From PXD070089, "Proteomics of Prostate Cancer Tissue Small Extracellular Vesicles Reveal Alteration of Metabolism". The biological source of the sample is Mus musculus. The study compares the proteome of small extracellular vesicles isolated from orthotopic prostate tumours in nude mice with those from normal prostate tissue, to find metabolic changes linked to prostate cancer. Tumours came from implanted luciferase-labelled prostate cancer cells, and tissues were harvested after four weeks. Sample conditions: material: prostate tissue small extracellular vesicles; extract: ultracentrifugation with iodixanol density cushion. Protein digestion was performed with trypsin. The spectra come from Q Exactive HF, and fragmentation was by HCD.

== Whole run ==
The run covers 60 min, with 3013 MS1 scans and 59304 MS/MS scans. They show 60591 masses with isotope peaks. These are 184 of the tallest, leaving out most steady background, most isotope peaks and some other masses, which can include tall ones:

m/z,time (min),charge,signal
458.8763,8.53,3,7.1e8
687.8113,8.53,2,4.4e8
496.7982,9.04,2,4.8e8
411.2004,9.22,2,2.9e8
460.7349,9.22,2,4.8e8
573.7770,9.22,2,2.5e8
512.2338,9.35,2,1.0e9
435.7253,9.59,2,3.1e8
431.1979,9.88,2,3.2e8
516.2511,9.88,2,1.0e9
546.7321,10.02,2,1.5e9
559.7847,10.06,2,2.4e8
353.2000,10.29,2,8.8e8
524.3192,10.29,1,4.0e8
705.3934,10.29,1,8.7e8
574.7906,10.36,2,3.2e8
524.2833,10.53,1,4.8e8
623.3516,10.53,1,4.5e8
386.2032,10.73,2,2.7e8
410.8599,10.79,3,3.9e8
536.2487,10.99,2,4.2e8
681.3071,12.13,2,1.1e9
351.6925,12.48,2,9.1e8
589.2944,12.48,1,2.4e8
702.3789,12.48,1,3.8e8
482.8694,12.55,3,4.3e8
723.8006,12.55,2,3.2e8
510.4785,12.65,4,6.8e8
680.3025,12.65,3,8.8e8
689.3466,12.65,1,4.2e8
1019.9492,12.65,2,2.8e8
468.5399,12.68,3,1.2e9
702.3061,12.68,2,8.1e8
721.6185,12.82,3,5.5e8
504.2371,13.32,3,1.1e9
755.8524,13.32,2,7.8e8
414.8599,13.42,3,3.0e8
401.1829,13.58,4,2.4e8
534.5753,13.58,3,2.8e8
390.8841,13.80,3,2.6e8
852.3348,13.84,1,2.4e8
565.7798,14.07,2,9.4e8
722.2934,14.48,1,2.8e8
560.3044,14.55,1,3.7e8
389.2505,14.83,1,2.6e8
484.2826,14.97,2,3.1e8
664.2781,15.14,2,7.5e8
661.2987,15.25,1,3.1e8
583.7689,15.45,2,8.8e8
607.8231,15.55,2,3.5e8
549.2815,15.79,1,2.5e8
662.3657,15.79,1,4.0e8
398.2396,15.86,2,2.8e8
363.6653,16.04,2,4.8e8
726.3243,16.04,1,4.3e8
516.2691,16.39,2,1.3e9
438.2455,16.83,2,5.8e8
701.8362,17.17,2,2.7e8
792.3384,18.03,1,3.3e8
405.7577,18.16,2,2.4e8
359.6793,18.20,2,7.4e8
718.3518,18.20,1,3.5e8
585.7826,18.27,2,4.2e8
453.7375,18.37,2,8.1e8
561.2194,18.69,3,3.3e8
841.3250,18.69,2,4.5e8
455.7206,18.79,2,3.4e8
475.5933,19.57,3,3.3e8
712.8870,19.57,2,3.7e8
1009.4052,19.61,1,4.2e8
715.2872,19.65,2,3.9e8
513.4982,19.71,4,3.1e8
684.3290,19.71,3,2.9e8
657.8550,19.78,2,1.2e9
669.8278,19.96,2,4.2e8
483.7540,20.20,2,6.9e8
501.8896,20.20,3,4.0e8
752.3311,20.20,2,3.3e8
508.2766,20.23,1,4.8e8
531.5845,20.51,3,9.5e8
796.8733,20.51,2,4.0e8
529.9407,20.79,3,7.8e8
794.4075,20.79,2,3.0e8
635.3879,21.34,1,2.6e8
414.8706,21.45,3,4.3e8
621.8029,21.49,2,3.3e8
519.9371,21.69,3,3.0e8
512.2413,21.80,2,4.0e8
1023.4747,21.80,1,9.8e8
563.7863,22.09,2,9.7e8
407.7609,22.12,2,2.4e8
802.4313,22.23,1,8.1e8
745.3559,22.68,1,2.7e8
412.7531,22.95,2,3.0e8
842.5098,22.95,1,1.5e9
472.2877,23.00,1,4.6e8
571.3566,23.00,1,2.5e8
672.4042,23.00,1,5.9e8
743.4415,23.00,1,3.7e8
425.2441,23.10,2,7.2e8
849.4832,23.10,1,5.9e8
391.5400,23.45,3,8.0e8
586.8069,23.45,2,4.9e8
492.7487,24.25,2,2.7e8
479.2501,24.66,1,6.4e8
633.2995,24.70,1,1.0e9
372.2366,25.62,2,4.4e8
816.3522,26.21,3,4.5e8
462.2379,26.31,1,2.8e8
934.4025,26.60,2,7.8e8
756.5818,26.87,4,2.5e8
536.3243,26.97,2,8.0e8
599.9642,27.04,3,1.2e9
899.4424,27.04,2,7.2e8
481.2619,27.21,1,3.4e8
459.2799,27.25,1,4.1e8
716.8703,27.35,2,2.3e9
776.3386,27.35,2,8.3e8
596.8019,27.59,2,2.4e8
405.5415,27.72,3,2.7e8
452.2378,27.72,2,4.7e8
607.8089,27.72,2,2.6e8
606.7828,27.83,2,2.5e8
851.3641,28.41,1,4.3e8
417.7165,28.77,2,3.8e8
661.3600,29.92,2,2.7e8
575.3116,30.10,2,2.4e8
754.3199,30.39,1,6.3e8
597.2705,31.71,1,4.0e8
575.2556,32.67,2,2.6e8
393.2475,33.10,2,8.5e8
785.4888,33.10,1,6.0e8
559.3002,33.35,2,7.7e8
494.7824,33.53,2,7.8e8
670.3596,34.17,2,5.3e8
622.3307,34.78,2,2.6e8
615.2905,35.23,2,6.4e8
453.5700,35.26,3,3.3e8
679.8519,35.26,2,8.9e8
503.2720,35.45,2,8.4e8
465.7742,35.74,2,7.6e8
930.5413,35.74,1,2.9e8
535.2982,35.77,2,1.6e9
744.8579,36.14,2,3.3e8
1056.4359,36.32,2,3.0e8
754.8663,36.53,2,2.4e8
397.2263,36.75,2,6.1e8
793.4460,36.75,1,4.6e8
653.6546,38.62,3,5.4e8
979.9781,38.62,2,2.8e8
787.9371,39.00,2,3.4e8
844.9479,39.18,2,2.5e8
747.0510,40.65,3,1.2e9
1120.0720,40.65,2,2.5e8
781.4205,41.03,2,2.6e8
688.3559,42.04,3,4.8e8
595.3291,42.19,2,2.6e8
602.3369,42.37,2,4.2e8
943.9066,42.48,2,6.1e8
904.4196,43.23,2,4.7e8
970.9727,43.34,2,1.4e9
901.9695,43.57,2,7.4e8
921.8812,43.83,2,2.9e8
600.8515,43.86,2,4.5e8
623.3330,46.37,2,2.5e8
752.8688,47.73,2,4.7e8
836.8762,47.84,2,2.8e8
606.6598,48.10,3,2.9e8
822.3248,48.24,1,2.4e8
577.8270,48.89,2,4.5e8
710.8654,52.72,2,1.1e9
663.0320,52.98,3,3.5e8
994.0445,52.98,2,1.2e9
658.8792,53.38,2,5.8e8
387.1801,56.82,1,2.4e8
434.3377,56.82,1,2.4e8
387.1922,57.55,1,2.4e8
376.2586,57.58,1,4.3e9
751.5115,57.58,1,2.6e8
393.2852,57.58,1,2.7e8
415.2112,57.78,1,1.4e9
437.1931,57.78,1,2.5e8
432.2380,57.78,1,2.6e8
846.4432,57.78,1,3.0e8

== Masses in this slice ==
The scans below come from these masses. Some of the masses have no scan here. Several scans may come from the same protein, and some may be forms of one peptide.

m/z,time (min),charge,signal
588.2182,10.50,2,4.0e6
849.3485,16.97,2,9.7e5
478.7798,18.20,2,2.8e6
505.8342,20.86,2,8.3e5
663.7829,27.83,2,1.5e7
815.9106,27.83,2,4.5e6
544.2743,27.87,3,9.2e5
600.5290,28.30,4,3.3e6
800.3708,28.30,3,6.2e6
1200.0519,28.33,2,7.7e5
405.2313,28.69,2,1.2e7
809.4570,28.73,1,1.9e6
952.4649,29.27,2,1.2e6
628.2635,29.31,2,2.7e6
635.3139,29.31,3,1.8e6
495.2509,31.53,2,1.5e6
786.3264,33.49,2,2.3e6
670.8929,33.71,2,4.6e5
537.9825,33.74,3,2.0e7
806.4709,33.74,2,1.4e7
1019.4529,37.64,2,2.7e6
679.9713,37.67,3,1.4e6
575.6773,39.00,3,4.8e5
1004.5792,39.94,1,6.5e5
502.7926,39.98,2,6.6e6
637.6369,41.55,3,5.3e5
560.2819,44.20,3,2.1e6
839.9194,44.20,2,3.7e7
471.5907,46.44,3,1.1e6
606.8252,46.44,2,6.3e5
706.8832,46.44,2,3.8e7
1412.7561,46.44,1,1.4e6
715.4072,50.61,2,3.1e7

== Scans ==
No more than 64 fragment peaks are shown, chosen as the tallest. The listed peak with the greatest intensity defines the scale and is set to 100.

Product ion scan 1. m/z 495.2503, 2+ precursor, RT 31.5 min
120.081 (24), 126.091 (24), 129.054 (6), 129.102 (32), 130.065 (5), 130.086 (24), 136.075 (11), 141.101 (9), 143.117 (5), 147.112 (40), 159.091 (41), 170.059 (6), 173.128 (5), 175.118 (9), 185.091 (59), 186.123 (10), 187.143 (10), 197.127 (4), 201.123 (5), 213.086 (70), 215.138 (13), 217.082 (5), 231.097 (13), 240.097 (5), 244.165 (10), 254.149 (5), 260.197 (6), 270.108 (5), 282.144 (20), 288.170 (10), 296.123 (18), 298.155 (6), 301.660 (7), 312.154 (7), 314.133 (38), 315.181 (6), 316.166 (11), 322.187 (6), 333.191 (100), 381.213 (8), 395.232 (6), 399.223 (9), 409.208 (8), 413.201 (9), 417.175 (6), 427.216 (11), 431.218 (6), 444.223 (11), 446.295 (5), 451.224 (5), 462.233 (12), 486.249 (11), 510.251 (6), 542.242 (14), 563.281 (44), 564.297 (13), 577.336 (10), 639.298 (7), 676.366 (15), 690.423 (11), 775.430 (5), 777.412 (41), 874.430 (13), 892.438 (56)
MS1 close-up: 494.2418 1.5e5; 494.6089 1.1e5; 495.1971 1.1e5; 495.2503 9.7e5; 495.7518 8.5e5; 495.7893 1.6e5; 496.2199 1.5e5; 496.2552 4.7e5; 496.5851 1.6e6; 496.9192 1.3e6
Proposed peptide: PDTITEWK
ID confidence: very strong, 99%
Annotation:
y1 147.11
y2 333.19
y3 462.23
y4 563.28
y4 2+ 282.14
y5 676.37
y6 777.41
y7 892.44
b2 213.09
b3 314.13
b4 427.22
y1-H2O 129.10
y1-NH3 130.09
y2-H2O 315.18
y2-NH3 316.17
y3-H2O 444.22
y7-H2O 874.43
b3-H2O 296.12
b4-H2O 409.21
b5-H2O 510.25
b6-H2O 639.30
a2 185.09
a4 399.22
internal TI-CO 187.14
internal TI-H2O 197.13
internal TI 215.14
internal DT 217.08
internal TE 231.10
internal TEW 417.18
Imm-W 159.09

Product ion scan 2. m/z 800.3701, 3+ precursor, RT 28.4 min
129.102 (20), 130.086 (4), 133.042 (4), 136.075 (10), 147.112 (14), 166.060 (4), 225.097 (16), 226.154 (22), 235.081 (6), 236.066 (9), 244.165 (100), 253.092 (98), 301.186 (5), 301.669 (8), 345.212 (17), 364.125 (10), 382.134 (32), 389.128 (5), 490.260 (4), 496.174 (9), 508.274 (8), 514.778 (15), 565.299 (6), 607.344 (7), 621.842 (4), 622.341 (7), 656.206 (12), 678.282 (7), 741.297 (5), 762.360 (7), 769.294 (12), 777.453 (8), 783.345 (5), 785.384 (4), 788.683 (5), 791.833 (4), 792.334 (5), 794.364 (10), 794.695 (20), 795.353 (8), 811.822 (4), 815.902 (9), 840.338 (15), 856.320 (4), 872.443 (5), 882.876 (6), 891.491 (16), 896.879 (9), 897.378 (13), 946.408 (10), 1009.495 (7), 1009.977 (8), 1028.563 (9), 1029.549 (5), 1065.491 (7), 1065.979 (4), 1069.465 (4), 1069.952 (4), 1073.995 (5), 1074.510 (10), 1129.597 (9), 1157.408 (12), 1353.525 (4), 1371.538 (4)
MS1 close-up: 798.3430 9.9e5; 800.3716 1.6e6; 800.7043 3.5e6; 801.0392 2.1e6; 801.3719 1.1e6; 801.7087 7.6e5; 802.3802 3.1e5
Proposed peptide: DHENC[Carbamidomethyl]ISGEDITHNGIVYTPK
ID confidence: very strong, 99%
Annotation:
y1 147.11
y2 244.17
y3 345.21
y4 508.27
y5 607.34
y7 777.45
y8 891.49
y9 1028.56
y9 2+ 514.78
y10 1129.60
y10 2+ 565.30
y11 2+ 621.84
y15 2+ 815.90
y16 2+ 872.44
y18 2+ 1009.50
y19 2+ 1074.00
b2 253.09
b3 382.13
b4 496.17
b5 656.21
b6 769.29
b7 856.32
b10 1157.41
b12 1371.54
b14 2+ 811.82
b15 2+ 840.34
b16 2+ 896.88
b17 2+ 946.41
y1-H2O 129.10
y1-NH3 130.09
y2-H2O 226.15
y4-H2O 490.26
y19-NH3 2+ 1065.49
b2-H2O 235.08
b3-H2O 364.13
b12-H2O 1353.53
b19-H2O 2+ 1069.47
b19-NH3 2+ 1069.95
a2 225.10
a6 741.30
precursor-H2O 3+ 794.36
precursor-NH3 3+ 794.70
internal SGED 389.13
Imm-C(cam) 133.04
Imm-Y 136.08
b16 2+ M+1 897.38

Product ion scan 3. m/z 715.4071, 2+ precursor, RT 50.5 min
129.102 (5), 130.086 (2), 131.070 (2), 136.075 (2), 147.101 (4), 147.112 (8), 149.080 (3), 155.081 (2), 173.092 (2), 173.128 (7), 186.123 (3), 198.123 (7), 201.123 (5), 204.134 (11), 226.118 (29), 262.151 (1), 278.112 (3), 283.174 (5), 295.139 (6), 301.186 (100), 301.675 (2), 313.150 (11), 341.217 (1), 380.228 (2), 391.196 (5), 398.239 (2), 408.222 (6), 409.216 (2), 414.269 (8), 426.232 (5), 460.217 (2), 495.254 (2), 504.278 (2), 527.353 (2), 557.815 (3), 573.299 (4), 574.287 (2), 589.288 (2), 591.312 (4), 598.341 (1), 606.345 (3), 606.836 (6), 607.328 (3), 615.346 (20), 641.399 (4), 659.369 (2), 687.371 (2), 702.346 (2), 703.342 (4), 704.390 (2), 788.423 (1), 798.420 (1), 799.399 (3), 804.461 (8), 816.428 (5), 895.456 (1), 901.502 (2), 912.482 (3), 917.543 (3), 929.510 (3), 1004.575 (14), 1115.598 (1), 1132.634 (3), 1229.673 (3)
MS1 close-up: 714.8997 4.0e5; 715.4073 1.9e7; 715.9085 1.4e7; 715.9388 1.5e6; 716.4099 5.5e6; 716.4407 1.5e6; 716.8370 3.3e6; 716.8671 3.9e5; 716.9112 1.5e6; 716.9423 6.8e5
Proposed peptide: LSPQSIYNLLPGK
ID confidence: very strong, 99%
Annotation:
y1 147.11
y2 204.13
y3 301.19
y4 414.27
y5 527.35
y6 641.40
y7 804.46
y8 917.54
y9 1004.58
y10 1132.63
y11 2+ 615.35
b2 201.12
b4 426.23
y1-H2O 129.10
y1-NH3 130.09
y2-H2O 186.12
y3-H2O 283.17
y10-NH3 1115.60
y10-H2O 2+ 557.82
y11-H2O 2+ 606.35
y11-NH3 2+ 606.84
b4-H2O 408.22
b5-H2O 495.25
a2 173.13
a4 398.24
internal PG 155.08
internal PQ-CO 198.12
internal PQ 226.12
internal YN 278.11
internal SPQ-H2O 295.14
internal SPQ 313.15
internal NLL 341.22
internal IYN 391.20
internal IYNL 504.28
internal PQSIYN 703.34
Imm-Y 136.08

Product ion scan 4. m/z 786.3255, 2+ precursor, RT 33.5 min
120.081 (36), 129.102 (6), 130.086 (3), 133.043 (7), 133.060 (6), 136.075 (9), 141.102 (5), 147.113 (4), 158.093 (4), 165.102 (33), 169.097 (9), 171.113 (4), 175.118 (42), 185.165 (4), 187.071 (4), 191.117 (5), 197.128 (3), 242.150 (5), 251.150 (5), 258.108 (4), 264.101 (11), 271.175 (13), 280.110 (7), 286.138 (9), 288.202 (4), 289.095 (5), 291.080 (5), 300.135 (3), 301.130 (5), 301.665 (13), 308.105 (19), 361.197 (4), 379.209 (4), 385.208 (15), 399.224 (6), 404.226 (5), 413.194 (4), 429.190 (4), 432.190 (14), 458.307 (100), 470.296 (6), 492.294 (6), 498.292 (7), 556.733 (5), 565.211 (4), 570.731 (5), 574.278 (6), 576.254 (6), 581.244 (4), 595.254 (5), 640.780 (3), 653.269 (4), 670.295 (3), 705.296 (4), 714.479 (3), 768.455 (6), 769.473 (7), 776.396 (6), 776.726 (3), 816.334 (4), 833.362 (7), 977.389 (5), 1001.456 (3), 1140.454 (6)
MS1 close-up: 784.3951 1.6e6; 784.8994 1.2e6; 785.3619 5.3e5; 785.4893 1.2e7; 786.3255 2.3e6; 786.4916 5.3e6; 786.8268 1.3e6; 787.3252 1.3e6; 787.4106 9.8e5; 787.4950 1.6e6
Proposed peptide: FC[Carbamidomethyl]QEFQHYPAMGG
ID confidence: very strong, 99%
Annotation:
y2 133.06
y3 264.10
y5 432.19
y6 595.25
b2 308.11
b4 565.21
b7 977.39
b8 1140.45
b8 2+ 570.73
a2 280.11
internal PAM 300.14
internal FQH 413.19
internal QHY 429.19
internal FQHY 576.25
Imm-F 120.08
Imm-C(cam) 133.04
Imm-Y 136.08

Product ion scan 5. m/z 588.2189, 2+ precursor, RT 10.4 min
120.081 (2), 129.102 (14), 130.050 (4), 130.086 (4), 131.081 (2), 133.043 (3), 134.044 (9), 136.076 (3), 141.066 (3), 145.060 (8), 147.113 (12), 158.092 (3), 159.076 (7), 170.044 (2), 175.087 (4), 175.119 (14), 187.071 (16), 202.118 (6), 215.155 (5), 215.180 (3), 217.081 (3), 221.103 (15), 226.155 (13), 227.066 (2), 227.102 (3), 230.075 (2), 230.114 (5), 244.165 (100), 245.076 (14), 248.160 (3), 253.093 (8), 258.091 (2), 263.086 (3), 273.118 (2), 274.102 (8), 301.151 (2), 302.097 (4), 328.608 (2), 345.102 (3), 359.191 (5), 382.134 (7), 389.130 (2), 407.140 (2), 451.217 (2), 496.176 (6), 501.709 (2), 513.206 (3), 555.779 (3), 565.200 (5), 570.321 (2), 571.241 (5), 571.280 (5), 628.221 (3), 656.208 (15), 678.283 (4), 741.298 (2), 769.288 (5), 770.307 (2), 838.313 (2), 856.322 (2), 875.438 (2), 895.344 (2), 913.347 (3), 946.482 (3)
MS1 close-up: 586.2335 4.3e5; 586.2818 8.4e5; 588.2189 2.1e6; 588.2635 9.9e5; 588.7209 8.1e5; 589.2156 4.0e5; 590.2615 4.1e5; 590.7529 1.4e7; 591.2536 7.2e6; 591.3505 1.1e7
Compared with scan 2, the neutral mass is about 1223.67 Da lighter. Recurring here: scan 2's b2, b3, b4, b5, b6 and b7.
Proposed peptide: DHENC[Carbamidomethyl]ISGED
ID confidence: very strong, 99%
Annotation:
y1 134.04
y2 263.09
y4 407.14
b2 253.09
b3 382.13
b4 496.18
b5 656.21
b5 2+ 328.61
b6 769.29
b7 856.32
b8 913.35
y2-H2O 245.08
y3-H2O 302.10
y4-H2O 389.13
b7-H2O 838.31
b8-H2O 895.34
a6 741.30
internal SGE 274.10
Imm-C(cam) 133.04

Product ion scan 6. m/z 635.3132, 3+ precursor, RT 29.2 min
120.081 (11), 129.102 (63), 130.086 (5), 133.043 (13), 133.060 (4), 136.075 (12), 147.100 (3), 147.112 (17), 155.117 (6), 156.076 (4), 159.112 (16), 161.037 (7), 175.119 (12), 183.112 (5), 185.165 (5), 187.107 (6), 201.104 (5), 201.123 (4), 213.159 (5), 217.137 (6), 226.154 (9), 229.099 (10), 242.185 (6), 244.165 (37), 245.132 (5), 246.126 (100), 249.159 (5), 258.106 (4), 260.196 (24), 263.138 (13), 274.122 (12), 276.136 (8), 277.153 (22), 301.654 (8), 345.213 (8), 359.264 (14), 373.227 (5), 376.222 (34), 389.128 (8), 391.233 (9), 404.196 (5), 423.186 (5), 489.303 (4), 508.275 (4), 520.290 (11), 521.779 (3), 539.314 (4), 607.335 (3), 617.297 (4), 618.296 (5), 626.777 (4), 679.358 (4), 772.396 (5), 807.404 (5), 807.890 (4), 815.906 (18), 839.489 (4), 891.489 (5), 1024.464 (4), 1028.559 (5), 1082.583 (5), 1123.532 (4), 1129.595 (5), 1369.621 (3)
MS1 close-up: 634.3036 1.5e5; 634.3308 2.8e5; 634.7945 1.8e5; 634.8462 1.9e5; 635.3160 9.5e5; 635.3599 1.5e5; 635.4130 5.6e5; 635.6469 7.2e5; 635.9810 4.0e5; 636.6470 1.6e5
Compared with scan 2, this peptide measures about 495.17 Da lighter. The peaks in common include scan 2's y2, y3, y4, y5, y8, y9, y10 and y15 2+. Shifted by that mass: that scan's b6 to 274.12 (b2 here).
Proposed peptide: C[Carbamidomethyl]ISGEDITHNGIVYTPK
ID confidence: very strong, 99%
Annotation:
y1 147.11
y2 244.17
y3 345.21
y4 508.28
y5 607.34
y8 891.49
y9 1028.56
y10 1129.60
y12 2+ 679.36
y14 2+ 772.40
y15 2+ 815.91
b2 274.12
y1-H2O 129.10
y1-NH3 130.09
y2-H2O 226.15
a1 133.04
a2 246.13
internal IVY 376.22
internal SGED 389.13
Imm-Y 136.08

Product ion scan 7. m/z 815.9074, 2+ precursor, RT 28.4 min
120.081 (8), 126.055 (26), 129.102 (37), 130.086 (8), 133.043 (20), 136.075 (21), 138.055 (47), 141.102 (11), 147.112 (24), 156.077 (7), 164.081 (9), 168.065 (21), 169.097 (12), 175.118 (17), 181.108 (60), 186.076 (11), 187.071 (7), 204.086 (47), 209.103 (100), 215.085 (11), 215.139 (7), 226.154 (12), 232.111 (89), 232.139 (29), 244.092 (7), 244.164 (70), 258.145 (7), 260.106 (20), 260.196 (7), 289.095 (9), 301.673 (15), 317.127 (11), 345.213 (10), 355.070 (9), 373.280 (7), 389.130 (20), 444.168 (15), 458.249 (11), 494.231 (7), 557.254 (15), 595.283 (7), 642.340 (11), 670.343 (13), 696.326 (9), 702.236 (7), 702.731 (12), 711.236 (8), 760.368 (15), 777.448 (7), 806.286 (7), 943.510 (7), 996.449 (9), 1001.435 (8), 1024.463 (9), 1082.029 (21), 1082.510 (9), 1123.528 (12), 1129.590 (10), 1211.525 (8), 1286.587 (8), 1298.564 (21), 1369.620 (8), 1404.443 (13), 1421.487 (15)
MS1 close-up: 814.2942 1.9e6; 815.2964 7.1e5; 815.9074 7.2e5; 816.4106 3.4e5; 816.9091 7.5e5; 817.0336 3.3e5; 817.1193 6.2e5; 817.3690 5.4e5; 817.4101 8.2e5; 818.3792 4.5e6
Relative to scan 6, this peptide measures about 273.12 Da lighter. The peaks in common include that scan's y1, y2, y3 and y10.
Proposed peptide: SGEDITHNGIVYTPK
ID confidence: very strong, 99%
Annotation:
y1 147.11
y2 244.16
y3 345.21
y7 777.45
y10 1129.59
b4 389.13
b10 1024.46
b11 1123.53
b12 1286.59
y1-H2O 129.10
y1-NH3 130.09
y2-H2O 226.15
y12-H2O 2+ 670.34
b13-H2O 1369.62
Imm-Y 136.08

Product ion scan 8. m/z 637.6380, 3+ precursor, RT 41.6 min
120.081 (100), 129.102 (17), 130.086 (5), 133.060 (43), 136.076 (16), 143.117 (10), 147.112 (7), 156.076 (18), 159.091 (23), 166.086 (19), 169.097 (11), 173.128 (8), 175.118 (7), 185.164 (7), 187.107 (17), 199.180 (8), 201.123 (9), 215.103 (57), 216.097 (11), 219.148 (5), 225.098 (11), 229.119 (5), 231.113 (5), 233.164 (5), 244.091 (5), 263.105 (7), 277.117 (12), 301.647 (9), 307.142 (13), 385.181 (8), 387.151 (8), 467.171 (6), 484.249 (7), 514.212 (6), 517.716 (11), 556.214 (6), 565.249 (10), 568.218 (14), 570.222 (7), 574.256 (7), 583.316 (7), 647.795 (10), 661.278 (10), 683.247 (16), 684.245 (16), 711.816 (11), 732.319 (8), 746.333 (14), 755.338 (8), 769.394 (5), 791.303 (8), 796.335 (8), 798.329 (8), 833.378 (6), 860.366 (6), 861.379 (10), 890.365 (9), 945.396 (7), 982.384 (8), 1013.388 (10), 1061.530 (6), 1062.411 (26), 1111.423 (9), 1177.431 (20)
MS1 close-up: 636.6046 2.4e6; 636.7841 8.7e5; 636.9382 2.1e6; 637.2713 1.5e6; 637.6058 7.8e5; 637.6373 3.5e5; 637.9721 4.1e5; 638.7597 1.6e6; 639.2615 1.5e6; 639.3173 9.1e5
Proposed peptide: HSLGDNDAHSIFQSVGIN
ID confidence: strong, 90%
Annotation:
y1 133.06
b2 225.10
b10 2+ 517.72
b11 2+ 574.26
b12 2+ 647.80
b13 2+ 711.82
b14 2+ 755.34
b16 2+ 833.38
y2-NH3 229.12
b11-H2O 2+ 565.25
b14-H2O 2+ 746.33
Imm-F 120.08

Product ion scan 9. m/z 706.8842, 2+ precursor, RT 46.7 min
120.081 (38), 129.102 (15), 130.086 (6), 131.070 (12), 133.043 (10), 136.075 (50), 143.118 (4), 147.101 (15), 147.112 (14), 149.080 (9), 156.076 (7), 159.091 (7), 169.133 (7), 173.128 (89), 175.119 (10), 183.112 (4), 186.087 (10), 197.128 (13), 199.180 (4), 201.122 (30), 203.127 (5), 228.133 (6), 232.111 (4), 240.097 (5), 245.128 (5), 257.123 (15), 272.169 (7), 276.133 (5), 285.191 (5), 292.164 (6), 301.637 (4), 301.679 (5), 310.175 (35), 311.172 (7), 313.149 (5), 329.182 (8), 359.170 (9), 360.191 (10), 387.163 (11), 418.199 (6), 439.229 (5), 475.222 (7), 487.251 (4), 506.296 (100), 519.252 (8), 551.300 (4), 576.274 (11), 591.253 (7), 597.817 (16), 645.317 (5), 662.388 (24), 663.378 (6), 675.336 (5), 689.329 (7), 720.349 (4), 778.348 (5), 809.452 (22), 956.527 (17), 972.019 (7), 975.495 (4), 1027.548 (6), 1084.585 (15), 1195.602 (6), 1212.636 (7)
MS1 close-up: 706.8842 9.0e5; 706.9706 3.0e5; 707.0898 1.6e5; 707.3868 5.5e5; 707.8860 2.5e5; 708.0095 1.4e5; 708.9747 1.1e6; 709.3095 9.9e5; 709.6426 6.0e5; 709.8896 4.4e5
Proposed peptide: TVQGAFFGVPVYK
ID confidence: very strong, 99%
Annotation:
y1 147.11
y2 310.18
y4 506.30
y6 662.39
y7 809.45
y8 956.53
y9 1027.55
y10 1084.59
y11 1212.64
b2 201.12
b3 329.18
y1-H2O 129.10
y1-NH3 130.09
y2-H2O 292.16
y11-NH3 1195.60
b2-H2O 183.11
b3-H2O 311.17
b5-H2O 439.23
a2 173.13
internal VP-CO 169.13
internal QG 186.09
internal VP 197.13
internal VQ 228.13
internal QGA 257.12
internal GAF 276.13
internal PVY 360.19
Imm-F 120.08
Imm-Y 136.08

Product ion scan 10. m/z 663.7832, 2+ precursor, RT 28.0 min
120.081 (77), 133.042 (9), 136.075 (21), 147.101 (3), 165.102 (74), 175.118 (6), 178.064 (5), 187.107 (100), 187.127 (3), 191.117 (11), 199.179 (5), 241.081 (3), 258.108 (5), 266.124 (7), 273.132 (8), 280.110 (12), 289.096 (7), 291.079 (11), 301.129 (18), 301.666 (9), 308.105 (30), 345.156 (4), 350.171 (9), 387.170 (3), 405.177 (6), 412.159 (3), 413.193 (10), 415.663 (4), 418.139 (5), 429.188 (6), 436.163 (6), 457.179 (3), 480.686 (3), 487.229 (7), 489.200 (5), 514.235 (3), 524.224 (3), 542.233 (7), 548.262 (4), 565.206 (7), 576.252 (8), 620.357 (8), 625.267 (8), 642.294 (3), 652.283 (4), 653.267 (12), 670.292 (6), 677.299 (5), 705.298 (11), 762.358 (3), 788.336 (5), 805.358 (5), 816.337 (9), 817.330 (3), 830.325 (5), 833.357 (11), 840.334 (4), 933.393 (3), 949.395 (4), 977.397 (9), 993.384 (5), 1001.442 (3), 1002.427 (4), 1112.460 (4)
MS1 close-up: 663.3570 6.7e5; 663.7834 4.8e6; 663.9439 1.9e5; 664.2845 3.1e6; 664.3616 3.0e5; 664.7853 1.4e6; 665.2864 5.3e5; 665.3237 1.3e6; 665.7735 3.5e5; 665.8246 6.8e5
Against scan 4, the neutral mass is about 245.08 Da lighter. Recurring here: that scan's b2, b4 and b7. Shifted by that mass: that scan's y5 to 187.11 (y2 here), y6 to 350.17 (y3 here).
Proposed peptide: FC[Carbamidomethyl]QEFQHYPA
ID confidence: very strong, 99%
Annotation:
y2 187.11
y3 350.17
y4 487.23
y6 762.36
b2 308.11
b3 436.16
b4 565.21
b6 840.33
b7 977.40
b7 2+ 489.20
y8-H2O 1001.44
y8-NH3 1002.43
b7-NH3 2+ 480.69
a2 280.11
a7 949.40
internal QE 258.11
internal QH 266.12
internal HY-CO 273.13
internal C[Carbamidomethyl]Q 289.10
internal HY 301.13
internal QEF 405.18
internal FQH 413.19
internal C[Carbamidomethyl]QE 418.14
internal QHY 429.19
internal EFQH 542.23
internal FQHY 576.25
Imm-F 120.08
Imm-C(cam) 133.04
Imm-Y 136.08

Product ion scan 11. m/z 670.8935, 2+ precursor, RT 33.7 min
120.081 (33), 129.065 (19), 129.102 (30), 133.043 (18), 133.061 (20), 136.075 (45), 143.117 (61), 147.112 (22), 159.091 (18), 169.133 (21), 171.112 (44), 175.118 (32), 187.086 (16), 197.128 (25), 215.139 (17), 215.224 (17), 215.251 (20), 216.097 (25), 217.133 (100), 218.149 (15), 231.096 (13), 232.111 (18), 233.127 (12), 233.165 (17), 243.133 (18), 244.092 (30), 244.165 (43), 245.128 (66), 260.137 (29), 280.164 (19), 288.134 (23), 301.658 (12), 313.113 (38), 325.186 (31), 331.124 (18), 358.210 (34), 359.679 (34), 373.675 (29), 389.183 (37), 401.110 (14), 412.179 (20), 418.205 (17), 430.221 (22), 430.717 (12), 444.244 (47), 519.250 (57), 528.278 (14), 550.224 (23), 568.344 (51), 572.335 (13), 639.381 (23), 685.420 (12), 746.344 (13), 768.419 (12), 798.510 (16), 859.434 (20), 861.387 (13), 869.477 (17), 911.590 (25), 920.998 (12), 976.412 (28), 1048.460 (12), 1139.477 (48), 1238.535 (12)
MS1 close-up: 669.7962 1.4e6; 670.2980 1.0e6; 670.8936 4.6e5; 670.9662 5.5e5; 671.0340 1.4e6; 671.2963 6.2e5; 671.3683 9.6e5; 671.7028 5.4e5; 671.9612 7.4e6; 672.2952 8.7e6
Proposed peptide: DQSVLLLKPEAK
ID confidence: very strong, 99%
Annotation:
y1 147.11
y2 218.15
y4 444.24
y5 572.34
y6 685.42
y7 798.51
y8 911.59
b2 244.09
b3 331.12
y1-H2O 129.10
b3-H2O 313.11
b4-H2O 412.18
a2 216.10

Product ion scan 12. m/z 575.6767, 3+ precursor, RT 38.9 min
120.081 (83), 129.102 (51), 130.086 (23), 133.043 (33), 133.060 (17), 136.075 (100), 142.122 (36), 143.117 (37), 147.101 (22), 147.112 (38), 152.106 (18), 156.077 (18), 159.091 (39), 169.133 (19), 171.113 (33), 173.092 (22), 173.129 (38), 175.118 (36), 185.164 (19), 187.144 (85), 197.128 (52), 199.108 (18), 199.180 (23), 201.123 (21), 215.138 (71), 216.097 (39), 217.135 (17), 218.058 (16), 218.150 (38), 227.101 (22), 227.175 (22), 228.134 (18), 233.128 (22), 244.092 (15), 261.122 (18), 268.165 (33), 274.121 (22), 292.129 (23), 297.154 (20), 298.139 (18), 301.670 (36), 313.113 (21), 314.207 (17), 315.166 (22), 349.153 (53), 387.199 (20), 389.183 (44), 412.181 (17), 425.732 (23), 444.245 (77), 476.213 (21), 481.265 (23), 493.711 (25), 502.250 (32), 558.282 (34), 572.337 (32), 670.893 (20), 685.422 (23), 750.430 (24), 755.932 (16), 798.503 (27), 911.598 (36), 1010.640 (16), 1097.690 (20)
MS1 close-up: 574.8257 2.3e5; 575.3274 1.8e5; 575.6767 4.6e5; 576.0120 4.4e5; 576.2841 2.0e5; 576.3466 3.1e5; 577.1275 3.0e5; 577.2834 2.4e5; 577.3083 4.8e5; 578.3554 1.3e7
Compared with scan 11, this peptide measures about 384.24 Da heavier. The peaks in common include scan 11's y1, y2, y4, y5, y6, y7 and y8.
Proposed peptide: LTAVDQSVLLLKPEAK
ID confidence: very strong, 99%
Annotation:
y1 147.11
y2 218.15
y4 444.25
y5 572.34
y6 685.42
y7 798.50
y8 911.60
y10 1097.69
y12 2+ 670.89
y14 2+ 755.93
b2 215.14
y1-H2O 129.10
y1-NH3 130.09
y2-NH3 201.12
b2-H2O 197.13
b3-H2O 268.17
a2 187.14
internal QSV-H2O 297.15
internal PEA 298.14
internal QSV 315.17

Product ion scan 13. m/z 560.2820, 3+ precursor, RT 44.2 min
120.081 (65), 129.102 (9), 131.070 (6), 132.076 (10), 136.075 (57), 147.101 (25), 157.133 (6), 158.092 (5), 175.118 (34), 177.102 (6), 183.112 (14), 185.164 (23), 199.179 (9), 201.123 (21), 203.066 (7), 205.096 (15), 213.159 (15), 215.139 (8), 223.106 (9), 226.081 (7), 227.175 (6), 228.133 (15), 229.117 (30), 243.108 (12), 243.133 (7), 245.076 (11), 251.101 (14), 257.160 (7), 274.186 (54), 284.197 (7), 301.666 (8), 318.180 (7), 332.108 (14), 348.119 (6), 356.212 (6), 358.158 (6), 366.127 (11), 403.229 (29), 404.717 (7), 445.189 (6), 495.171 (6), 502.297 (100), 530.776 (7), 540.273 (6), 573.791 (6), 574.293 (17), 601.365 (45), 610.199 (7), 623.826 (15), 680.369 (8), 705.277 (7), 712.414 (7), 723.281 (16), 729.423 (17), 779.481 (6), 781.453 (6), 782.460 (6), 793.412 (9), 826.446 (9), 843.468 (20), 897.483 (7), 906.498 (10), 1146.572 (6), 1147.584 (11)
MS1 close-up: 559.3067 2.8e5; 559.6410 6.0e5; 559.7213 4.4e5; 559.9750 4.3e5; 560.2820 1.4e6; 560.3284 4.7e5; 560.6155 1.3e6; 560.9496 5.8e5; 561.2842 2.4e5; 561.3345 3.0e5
Proposed peptide: LDYSDEINQVVEVR
ID confidence: very strong, 99%
Annotation:
y1 175.12
y2 274.19
y3 403.23
y4 502.30
y5 601.37
y6 729.42
y7 843.47
b2 229.12
b6 723.28
y1-NH3 158.09
y2-NH3 257.16
y6-H2O 2+ 356.21
y7-NH3 826.45
a2 201.12
internal SD 203.07
internal EI-CO 215.14
internal YS-CO 223.11
internal IN 228.13
internal NQ 243.11
internal EI 243.13
internal DE 245.08
internal YS 251.10
internal SDE 332.11
internal DYS-H2O 348.12
internal DEI 358.16
internal DYS 366.13
internal SDEI 445.19
internal YSDE 495.17
Imm-Y 136.08

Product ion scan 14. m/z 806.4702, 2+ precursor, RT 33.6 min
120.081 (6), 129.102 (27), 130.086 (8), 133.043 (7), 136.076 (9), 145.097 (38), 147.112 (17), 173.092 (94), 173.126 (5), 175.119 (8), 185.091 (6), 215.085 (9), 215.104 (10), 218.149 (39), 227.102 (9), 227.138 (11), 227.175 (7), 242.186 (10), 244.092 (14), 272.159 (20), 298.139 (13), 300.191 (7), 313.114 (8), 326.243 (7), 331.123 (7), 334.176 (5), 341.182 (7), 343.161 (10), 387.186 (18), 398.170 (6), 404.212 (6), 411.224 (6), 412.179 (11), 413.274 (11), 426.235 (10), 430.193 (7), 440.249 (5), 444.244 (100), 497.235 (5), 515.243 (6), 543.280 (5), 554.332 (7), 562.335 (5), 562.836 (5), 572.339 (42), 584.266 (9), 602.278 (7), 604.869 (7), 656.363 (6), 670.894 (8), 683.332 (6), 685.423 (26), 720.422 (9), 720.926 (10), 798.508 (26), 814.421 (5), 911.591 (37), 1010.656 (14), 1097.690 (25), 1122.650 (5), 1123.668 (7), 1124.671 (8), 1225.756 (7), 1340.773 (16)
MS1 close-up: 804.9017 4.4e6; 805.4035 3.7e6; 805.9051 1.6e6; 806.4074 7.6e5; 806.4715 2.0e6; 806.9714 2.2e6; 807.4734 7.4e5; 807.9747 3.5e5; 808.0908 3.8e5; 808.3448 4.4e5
Relative to scan 12, the neutral mass is about 113.08 Da lighter. Shared peaks include scan 12's y2, y4, y5, y6, y7, y8, y10 and y12 2+.
Proposed peptide: TAVDQSVLLLKPEAK
ID confidence: very strong, 99%
Annotation:
y1 147.11
y2 218.15
y4 444.24
y5 572.34
y6 685.42
y7 798.51
y8 911.59
y9 1010.66
y10 1097.69
y11 1225.76
y12 1340.77
y12 2+ 670.89
y13 2+ 720.42
b2 173.09
b3 272.16
b4 387.19
b5 515.24
b6 602.28
b8 814.42
y1-H2O 129.10
y1-NH3 130.09
y4-H2O 426.24
y5-H2O 554.33
y11-NH3 2+ 604.87
b5-H2O 497.24
b6-H2O 584.27
b7-H2O 683.33
a2 145.10
internal VD 215.10
internal PE 227.10
internal LL 227.18
internal LK 242.19
internal DQ 244.09
internal PEA 298.14
internal SVL 300.19
internal DQS-H2O 313.11
internal VLL 326.24
internal DQS 331.12
internal VDQ 343.16
internal SVLL 413.27
internal VDQS 430.19
y13 2+ M+1 720.93

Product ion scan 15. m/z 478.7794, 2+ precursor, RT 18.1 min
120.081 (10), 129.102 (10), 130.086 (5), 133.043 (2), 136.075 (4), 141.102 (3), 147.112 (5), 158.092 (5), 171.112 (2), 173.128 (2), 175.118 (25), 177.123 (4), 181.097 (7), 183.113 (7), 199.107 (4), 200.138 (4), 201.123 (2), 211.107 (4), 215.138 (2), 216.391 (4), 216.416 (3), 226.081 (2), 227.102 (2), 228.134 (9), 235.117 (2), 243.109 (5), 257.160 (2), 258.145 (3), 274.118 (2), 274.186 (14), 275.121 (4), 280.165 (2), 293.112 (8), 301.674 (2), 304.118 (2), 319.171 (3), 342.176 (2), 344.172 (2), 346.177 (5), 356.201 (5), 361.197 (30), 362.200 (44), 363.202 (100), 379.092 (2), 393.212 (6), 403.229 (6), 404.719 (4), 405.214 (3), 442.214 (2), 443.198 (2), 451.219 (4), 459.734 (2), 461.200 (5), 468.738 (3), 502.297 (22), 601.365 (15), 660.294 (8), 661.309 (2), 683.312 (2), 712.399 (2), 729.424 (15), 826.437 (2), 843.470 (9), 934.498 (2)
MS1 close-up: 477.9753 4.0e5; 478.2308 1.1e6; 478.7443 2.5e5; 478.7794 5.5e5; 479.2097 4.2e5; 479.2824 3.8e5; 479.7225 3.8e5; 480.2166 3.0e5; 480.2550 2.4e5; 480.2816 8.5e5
Compared with scan 13, the neutral mass is about 722.28 Da lighter. Recurring here: that scan's y1, y2, y3, y4, y5, y6 and y7.
Proposed peptide: INQVVEVR
ID confidence: very strong, 99%
Annotation:
y1 175.12
y2 274.19
y3 403.23
y4 502.30
y5 601.37
y6 729.42
y7 843.47
b2 228.13
y1-NH3 158.09
y2-NH3 257.16
y6-NH3 712.40
y7-NH3 826.44
b2-NH3 211.11
a2 200.14
internal NQV 342.18

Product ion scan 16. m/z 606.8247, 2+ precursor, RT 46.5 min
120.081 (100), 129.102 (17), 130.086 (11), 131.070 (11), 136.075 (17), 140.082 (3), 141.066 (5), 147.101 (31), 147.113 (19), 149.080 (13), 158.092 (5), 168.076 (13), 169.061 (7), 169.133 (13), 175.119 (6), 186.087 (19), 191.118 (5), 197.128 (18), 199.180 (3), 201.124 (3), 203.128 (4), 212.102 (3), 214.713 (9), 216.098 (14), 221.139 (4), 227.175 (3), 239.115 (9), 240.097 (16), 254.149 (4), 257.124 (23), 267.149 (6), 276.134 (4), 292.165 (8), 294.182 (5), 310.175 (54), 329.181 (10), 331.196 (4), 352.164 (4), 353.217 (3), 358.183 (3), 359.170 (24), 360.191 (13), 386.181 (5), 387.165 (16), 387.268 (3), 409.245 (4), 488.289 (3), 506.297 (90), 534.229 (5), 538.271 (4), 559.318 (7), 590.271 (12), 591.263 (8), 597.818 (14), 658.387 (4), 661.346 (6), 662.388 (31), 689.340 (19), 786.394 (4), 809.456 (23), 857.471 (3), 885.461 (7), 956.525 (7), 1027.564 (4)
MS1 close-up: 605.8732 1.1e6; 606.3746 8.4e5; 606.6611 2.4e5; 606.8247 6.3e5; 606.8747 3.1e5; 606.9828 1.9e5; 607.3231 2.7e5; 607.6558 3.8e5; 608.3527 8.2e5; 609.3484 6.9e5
Relative to scan 9, this peptide measures about 200.12 Da lighter. The two peak together, so the shorter may have broken off the longer in the ion source. Recurring here: that scan's y1, y2, y4, y6, y7, y8 and y9.
Proposed peptide: QGAFFGVPVYK
ID confidence: very strong, 99%
Annotation:
y1 147.11
y2 310.18
y3 409.25
y4 506.30
y6 662.39
y7 809.46
y8 956.53
y9 1027.56
b2 186.09
b3 257.12
y1-H2O 129.10
y1-NH3 130.09
y2-H2O 292.17
y4-H2O 488.29
b2-H2O 168.08
b2-NH3 169.06
b3-H2O 239.12
b3-NH3 240.10
b4-H2O 386.18
b4-NH3 387.17
b6-H2O 590.27
b7-H2O 689.34
b8-H2O 786.39
b9-H2O 885.46
a2 158.09
precursor-H2O 2+ 597.82
internal VP-CO 169.13
internal VP 197.13
internal GVP 254.15
internal GAF 276.13
internal FFG 352.16
internal GVPV 353.22
internal PVY 360.19
Imm-F 120.08
Imm-Y 136.08

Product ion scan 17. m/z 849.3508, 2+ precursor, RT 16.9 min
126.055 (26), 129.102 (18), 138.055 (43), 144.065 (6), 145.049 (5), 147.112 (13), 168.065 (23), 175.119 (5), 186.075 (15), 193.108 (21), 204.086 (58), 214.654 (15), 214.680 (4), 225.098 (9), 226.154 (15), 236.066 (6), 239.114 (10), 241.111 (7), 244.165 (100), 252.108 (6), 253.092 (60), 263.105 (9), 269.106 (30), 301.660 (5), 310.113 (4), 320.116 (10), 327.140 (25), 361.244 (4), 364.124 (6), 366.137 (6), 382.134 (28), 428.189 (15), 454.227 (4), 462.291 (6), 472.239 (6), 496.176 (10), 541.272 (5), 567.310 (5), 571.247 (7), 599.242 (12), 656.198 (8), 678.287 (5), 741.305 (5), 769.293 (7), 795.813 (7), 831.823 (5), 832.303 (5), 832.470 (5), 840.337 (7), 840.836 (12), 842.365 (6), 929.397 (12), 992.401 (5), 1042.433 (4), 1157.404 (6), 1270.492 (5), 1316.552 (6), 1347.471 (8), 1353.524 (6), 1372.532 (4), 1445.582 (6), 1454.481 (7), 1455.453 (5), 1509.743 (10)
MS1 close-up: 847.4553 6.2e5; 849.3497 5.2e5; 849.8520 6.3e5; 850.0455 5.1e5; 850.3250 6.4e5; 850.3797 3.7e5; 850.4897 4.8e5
Relative to scan 5, this peptide measures about 522.26 Da heavier. Shared peaks include scan 5's b2, b3, b4, b5 and b6. Moved by the same mass: scan 5's y4 to 929.40 (y9 here).
Proposed peptide: DHENC[Carbamidomethyl]ISGEDITHNG
ID confidence: strong, 90%
Annotation:
y3 327.14
y4 428.19
y5 541.27
y8 842.37
y9 929.40
y12 1316.55
y13 1445.58
b2 253.09
b3 382.13
b4 496.18
b5 656.20
b6 769.29
b10 1157.40
b11 1270.49
y3-NH3 310.11
b3-H2O 364.12
b12-H2O 1353.52
a2 225.10
precursor-H2O 2+ 840.34
precursor-NH3 2+ 840.84

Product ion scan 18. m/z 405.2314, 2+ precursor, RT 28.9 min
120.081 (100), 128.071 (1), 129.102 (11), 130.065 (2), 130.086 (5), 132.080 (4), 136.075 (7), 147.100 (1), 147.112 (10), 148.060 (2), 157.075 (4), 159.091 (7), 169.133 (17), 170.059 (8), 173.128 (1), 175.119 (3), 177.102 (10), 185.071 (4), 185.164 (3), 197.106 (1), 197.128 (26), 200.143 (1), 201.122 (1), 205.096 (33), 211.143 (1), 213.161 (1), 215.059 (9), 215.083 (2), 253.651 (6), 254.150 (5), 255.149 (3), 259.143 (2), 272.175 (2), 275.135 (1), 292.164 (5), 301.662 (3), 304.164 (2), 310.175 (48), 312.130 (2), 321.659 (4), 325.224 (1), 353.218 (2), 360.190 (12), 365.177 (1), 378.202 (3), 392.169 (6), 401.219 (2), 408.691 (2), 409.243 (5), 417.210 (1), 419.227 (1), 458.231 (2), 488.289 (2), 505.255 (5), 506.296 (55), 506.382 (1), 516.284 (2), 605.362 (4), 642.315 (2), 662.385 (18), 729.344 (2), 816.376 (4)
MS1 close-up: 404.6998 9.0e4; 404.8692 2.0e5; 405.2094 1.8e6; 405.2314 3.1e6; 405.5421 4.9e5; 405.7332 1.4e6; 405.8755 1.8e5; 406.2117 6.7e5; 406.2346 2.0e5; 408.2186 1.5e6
Against scan 16, the neutral mass is about 403.19 Da lighter. The peaks in common include scan 16's y1, y2, y3, y4 and y6.
Proposed peptide: FGVPVYK
ID confidence: very strong, 99%
Annotation:
y1 147.11
y2 310.18
y3 409.24
y4 506.30
y4 2+ 253.65
y5 605.36
y6 662.39
b2 205.10
b3 304.16
b4 401.22
y1-H2O 129.10
y1-NH3 130.09
y2-H2O 292.16
a2 177.10
internal VP-CO 169.13
internal VP 197.13
internal GVP 254.15
internal GVPV 353.22
internal PVY 360.19
Imm-F 120.08
Imm-Y 136.08

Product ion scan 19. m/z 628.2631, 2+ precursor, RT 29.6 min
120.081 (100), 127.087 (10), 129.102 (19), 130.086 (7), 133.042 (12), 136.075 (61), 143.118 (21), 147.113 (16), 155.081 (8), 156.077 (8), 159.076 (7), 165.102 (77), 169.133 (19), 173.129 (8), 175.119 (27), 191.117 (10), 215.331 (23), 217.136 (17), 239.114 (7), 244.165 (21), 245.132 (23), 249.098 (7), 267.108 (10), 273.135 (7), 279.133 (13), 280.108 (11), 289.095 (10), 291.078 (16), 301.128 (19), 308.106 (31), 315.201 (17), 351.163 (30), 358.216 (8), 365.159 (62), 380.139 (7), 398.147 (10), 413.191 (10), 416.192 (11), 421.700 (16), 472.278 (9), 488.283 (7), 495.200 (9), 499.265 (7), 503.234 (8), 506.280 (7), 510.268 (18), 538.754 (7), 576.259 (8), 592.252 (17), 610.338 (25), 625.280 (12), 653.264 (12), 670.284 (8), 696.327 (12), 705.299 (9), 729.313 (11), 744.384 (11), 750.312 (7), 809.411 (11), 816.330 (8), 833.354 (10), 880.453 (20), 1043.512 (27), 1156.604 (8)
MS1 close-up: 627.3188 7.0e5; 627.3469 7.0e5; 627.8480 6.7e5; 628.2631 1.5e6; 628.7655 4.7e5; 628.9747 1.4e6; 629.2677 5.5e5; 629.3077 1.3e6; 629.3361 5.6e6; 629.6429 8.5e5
Proposed peptide: FC[Carbamidomethyl]QEFQHYP
ID confidence: very weak, 35%
Annotation:
y2 279.13
y3 416.19
b2 308.11
a2 280.11
internal FQH 413.19
internal FQHY 576.26
Imm-F 120.08
Imm-C(cam) 133.04
Imm-Y 136.08

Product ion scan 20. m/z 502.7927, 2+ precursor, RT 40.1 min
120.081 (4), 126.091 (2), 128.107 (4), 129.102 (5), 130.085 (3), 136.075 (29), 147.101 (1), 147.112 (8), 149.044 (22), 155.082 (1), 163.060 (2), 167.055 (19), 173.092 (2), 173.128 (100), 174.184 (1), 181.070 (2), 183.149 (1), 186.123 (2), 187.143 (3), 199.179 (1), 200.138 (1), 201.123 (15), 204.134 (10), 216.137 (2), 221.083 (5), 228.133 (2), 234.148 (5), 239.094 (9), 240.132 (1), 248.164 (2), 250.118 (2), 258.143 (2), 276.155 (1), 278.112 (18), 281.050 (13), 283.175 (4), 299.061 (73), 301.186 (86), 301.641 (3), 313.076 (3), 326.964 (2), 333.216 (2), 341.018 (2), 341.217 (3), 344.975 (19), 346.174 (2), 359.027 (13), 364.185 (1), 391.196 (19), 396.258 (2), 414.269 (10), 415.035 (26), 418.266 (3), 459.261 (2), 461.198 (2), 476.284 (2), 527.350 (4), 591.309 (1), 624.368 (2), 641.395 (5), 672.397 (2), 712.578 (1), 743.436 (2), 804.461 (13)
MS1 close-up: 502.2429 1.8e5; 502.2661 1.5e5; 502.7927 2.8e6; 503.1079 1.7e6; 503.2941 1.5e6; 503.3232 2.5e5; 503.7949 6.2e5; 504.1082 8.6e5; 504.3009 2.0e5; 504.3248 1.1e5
Against scan 3, the neutral mass is about 425.23 Da lighter. Recurring here: that scan's y1, y2, y3, y4, y5, y6 and y7.
Proposed peptide: SIYNLLPGK
ID confidence: very strong, 99%
Annotation:
y1 147.11
y2 204.13
y3 301.19
y4 414.27
y5 527.35
y6 641.40
y7 804.46
b2 201.12
b3 364.19
b5 591.31
y1-H2O 129.10
y1-NH3 130.09
y2-H2O 186.12
y3-H2O 283.18
y4-H2O 396.26
y6-NH3 624.37
b3-H2O 346.17
b4-NH3 461.20
a2 173.13
internal PG 155.08
internal NL-CO 200.14
internal NL 228.13
internal YN-CO 250.12
internal YN 278.11
internal NLL 341.22
internal IYN 391.20
Imm-Y 136.08

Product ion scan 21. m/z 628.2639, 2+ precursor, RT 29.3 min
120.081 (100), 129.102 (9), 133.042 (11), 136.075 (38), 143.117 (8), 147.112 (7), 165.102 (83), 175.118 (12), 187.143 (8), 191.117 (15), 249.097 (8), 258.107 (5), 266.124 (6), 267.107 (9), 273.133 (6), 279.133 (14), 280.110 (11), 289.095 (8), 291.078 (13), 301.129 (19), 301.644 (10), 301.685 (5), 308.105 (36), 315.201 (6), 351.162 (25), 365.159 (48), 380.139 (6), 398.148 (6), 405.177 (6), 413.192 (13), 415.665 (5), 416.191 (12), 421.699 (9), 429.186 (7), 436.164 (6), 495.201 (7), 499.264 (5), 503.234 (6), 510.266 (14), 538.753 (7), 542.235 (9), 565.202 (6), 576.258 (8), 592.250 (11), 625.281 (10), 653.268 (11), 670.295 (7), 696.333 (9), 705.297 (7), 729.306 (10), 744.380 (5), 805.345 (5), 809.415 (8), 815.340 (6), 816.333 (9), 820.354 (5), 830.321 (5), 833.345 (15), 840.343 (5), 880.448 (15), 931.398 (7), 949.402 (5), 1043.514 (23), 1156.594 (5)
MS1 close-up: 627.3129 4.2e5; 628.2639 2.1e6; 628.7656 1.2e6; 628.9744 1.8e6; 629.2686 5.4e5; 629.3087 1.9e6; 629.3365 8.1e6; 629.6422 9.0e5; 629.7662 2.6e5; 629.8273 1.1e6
Compared with scan 10, the neutral mass is about 71.04 Da lighter. Shared peaks include that scan's b2, b3, b4 and b6. Moved by the same mass: scan 10's y3 to 279.13 (y2 here), y4 to 416.19 (y3 here).
Proposed peptide: FC[Carbamidomethyl]QEFQHYP
ID confidence: weak, 60%
Annotation:
y2 279.13
y3 416.19
y6 820.35
b2 308.11
b3 436.16
b4 565.20
b6 840.34
y7-NH3 931.40
a2 280.11
internal QEF 405.18
internal FQH 413.19
internal QHY 429.19
internal EFQH 542.24
internal FQHY 576.26
Imm-F 120.08
Imm-C(cam) 133.04
Imm-Y 136.08

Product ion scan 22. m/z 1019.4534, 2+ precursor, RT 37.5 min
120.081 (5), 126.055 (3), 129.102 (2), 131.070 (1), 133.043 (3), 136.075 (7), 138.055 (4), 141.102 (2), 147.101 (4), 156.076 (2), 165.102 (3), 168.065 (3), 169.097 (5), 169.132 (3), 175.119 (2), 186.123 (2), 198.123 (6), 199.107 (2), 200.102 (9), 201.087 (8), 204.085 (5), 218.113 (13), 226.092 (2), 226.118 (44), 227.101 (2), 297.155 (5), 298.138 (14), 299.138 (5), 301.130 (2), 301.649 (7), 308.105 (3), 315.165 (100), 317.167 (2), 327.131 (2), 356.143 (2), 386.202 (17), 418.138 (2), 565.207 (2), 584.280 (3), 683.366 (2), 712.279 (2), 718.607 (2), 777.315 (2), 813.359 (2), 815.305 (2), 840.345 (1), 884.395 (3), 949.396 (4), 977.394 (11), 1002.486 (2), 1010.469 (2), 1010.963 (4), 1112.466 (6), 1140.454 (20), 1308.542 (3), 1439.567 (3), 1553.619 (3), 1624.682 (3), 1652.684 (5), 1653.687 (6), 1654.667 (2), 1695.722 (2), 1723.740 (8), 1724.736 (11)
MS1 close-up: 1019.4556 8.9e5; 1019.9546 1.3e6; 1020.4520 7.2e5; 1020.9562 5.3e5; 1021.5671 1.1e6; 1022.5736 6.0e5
Compared with scan 4, the neutral mass is about 466.26 Da heavier. The peaks in common include scan 4's b2, b4, b7 and b8.
Proposed peptide: FC[Carbamidomethyl]QEFQHYPAMGGVAPQA
ID confidence: very strong, 99%
Annotation:
y2 218.11
y3 315.17
y4 386.20
b2 308.11
b4 565.21
b5 712.28
b7 977.39
b8 1140.45
b10 1308.54
b11 1439.57
b13 1553.62
b13 2+ 777.32
b14 1652.68
b15 1723.74
y2-H2O 200.10
y2-NH3 201.09
y3-H2O 297.16
y3-NH3 298.14
a7 949.40
a8 1112.47
internal PA-CO 141.10
internal PA 169.10
internal PQ-CO 198.12
internal PQ 226.12
internal HY 301.13
internal C[Carbamidomethyl]QE 418.14
Imm-F 120.08
Imm-C(cam) 133.04
Imm-Y 136.08
b14 M+1 1653.69
b15 M+1 1724.74

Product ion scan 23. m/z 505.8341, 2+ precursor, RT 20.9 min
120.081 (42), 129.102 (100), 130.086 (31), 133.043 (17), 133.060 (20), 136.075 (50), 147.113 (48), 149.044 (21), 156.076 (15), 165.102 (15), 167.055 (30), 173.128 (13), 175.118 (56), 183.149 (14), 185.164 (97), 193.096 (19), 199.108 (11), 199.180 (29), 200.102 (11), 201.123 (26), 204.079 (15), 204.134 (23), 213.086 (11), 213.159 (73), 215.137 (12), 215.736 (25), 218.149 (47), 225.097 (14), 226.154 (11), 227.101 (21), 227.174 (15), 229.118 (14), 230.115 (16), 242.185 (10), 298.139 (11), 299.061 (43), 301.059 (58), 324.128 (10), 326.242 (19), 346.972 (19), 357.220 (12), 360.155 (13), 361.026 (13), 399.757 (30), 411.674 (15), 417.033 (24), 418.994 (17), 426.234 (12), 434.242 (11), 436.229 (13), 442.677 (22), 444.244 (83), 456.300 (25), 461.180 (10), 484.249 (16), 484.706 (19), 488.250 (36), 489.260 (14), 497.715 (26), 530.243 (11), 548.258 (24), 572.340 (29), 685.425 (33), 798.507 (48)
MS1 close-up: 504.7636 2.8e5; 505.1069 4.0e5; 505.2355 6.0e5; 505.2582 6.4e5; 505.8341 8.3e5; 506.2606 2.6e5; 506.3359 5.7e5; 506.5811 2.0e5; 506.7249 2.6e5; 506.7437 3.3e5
Compared with scan 11, this peptide measures about 330.12 Da lighter. Recurring here: that scan's y1, y2, y4, y5, y6 and y7.
Proposed peptide: VLLLKPEAK
ID confidence: very strong, 99%
Annotation:
y1 147.11
y2 218.15
y4 444.24
y5 572.34
y6 685.43
y7 798.51
y7 2+ 399.76
y8 2+ 456.30
b2 213.16
b3 326.24
y1-H2O 129.10
y1-NH3 130.09
y2-NH3 201.12
y4-H2O 426.23
a2 185.16
internal PEA 298.14

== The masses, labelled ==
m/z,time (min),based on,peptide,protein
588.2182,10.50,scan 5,DHENC[Carbamidomethyl]ISGED,Pzp
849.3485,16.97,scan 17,DHENC[Carbamidomethyl]ISGEDITHNG,Pzp
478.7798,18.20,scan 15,INQVVEVR,Pzp
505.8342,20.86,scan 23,VLLLKPEAK,Pzp
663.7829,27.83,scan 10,FC[Carbamidomethyl]QEFQHYPA,Pzp
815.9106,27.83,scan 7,SGEDITHNGIVYTPK,Pzp
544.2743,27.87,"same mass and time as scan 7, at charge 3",SGEDITHNGIVYTPK,Pzp
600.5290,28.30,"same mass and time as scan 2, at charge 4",DHENC[Carbamidomethyl]ISGEDITHNGIVYTPK,Pzp
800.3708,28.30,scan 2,DHENC[Carbamidomethyl]ISGEDITHNGIVYTPK,Pzp
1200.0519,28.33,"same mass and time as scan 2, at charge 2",DHENC[Carbamidomethyl]ISGEDITHNGIVYTPK,Pzp
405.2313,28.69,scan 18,FGVPVYK,Pzp
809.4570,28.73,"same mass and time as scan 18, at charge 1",FGVPVYK,Pzp
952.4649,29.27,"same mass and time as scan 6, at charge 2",C[Carbamidomethyl]ISGEDITHNGIVYTPK,Pzp
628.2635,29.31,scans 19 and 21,FC[Carbamidomethyl]QEFQHYP (uncertain),"Pzp, if the peptide is right"
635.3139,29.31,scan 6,C[Carbamidomethyl]ISGEDITHNGIVYTPK,Pzp
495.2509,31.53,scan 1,PDTITEWK,Pzp (or a close relative)
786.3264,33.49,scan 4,FC[Carbamidomethyl]QEFQHYPAMGG,Pzp
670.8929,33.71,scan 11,DQSVLLLKPEAK,Pzp
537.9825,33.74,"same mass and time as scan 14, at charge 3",TAVDQSVLLLKPEAK,Pzp
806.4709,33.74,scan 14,TAVDQSVLLLKPEAK,Pzp
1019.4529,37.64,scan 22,FC[Carbamidomethyl]QEFQHYPAMGGVAPQA,Pzp
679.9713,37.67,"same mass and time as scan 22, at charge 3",FC[Carbamidomethyl]QEFQHYPAMGGVAPQA,Pzp
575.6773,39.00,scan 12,LTAVDQSVLLLKPEAK,Pzp
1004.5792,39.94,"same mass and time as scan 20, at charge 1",SIYNLLPGK,Pzp
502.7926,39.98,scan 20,SIYNLLPGK,Pzp
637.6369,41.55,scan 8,HSLGDNDAHSIFQSVGIN,Pzp
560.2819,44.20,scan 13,LDYSDEINQVVEVR,Pzp
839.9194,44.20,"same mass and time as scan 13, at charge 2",LDYSDEINQVVEVR,Pzp
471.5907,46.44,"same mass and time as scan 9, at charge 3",TVQGAFFGVPVYK,Pzp
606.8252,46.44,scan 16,QGAFFGVPVYK,Pzp
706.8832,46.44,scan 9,TVQGAFFGVPVYK,Pzp
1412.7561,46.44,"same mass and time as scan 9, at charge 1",TVQGAFFGVPVYK,Pzp
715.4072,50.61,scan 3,LSPQSIYNLLPGK,Pzp

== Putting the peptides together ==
- Scans 1, 2, 3, 4, 5, 6, 7, 8, 9, 10, 11, 12, 13, 14, 15, 16, 17, 18, 20, 22 and 23: 21 peptides of Pregnancy zone protein (Pzp, Q61838). These scans cover residues 596-676, 688-705, 727-740 and 771-778 of its 1495 residues. 1 of the peptides could also come from a close relative. Scans 19 and 21 may belong here too.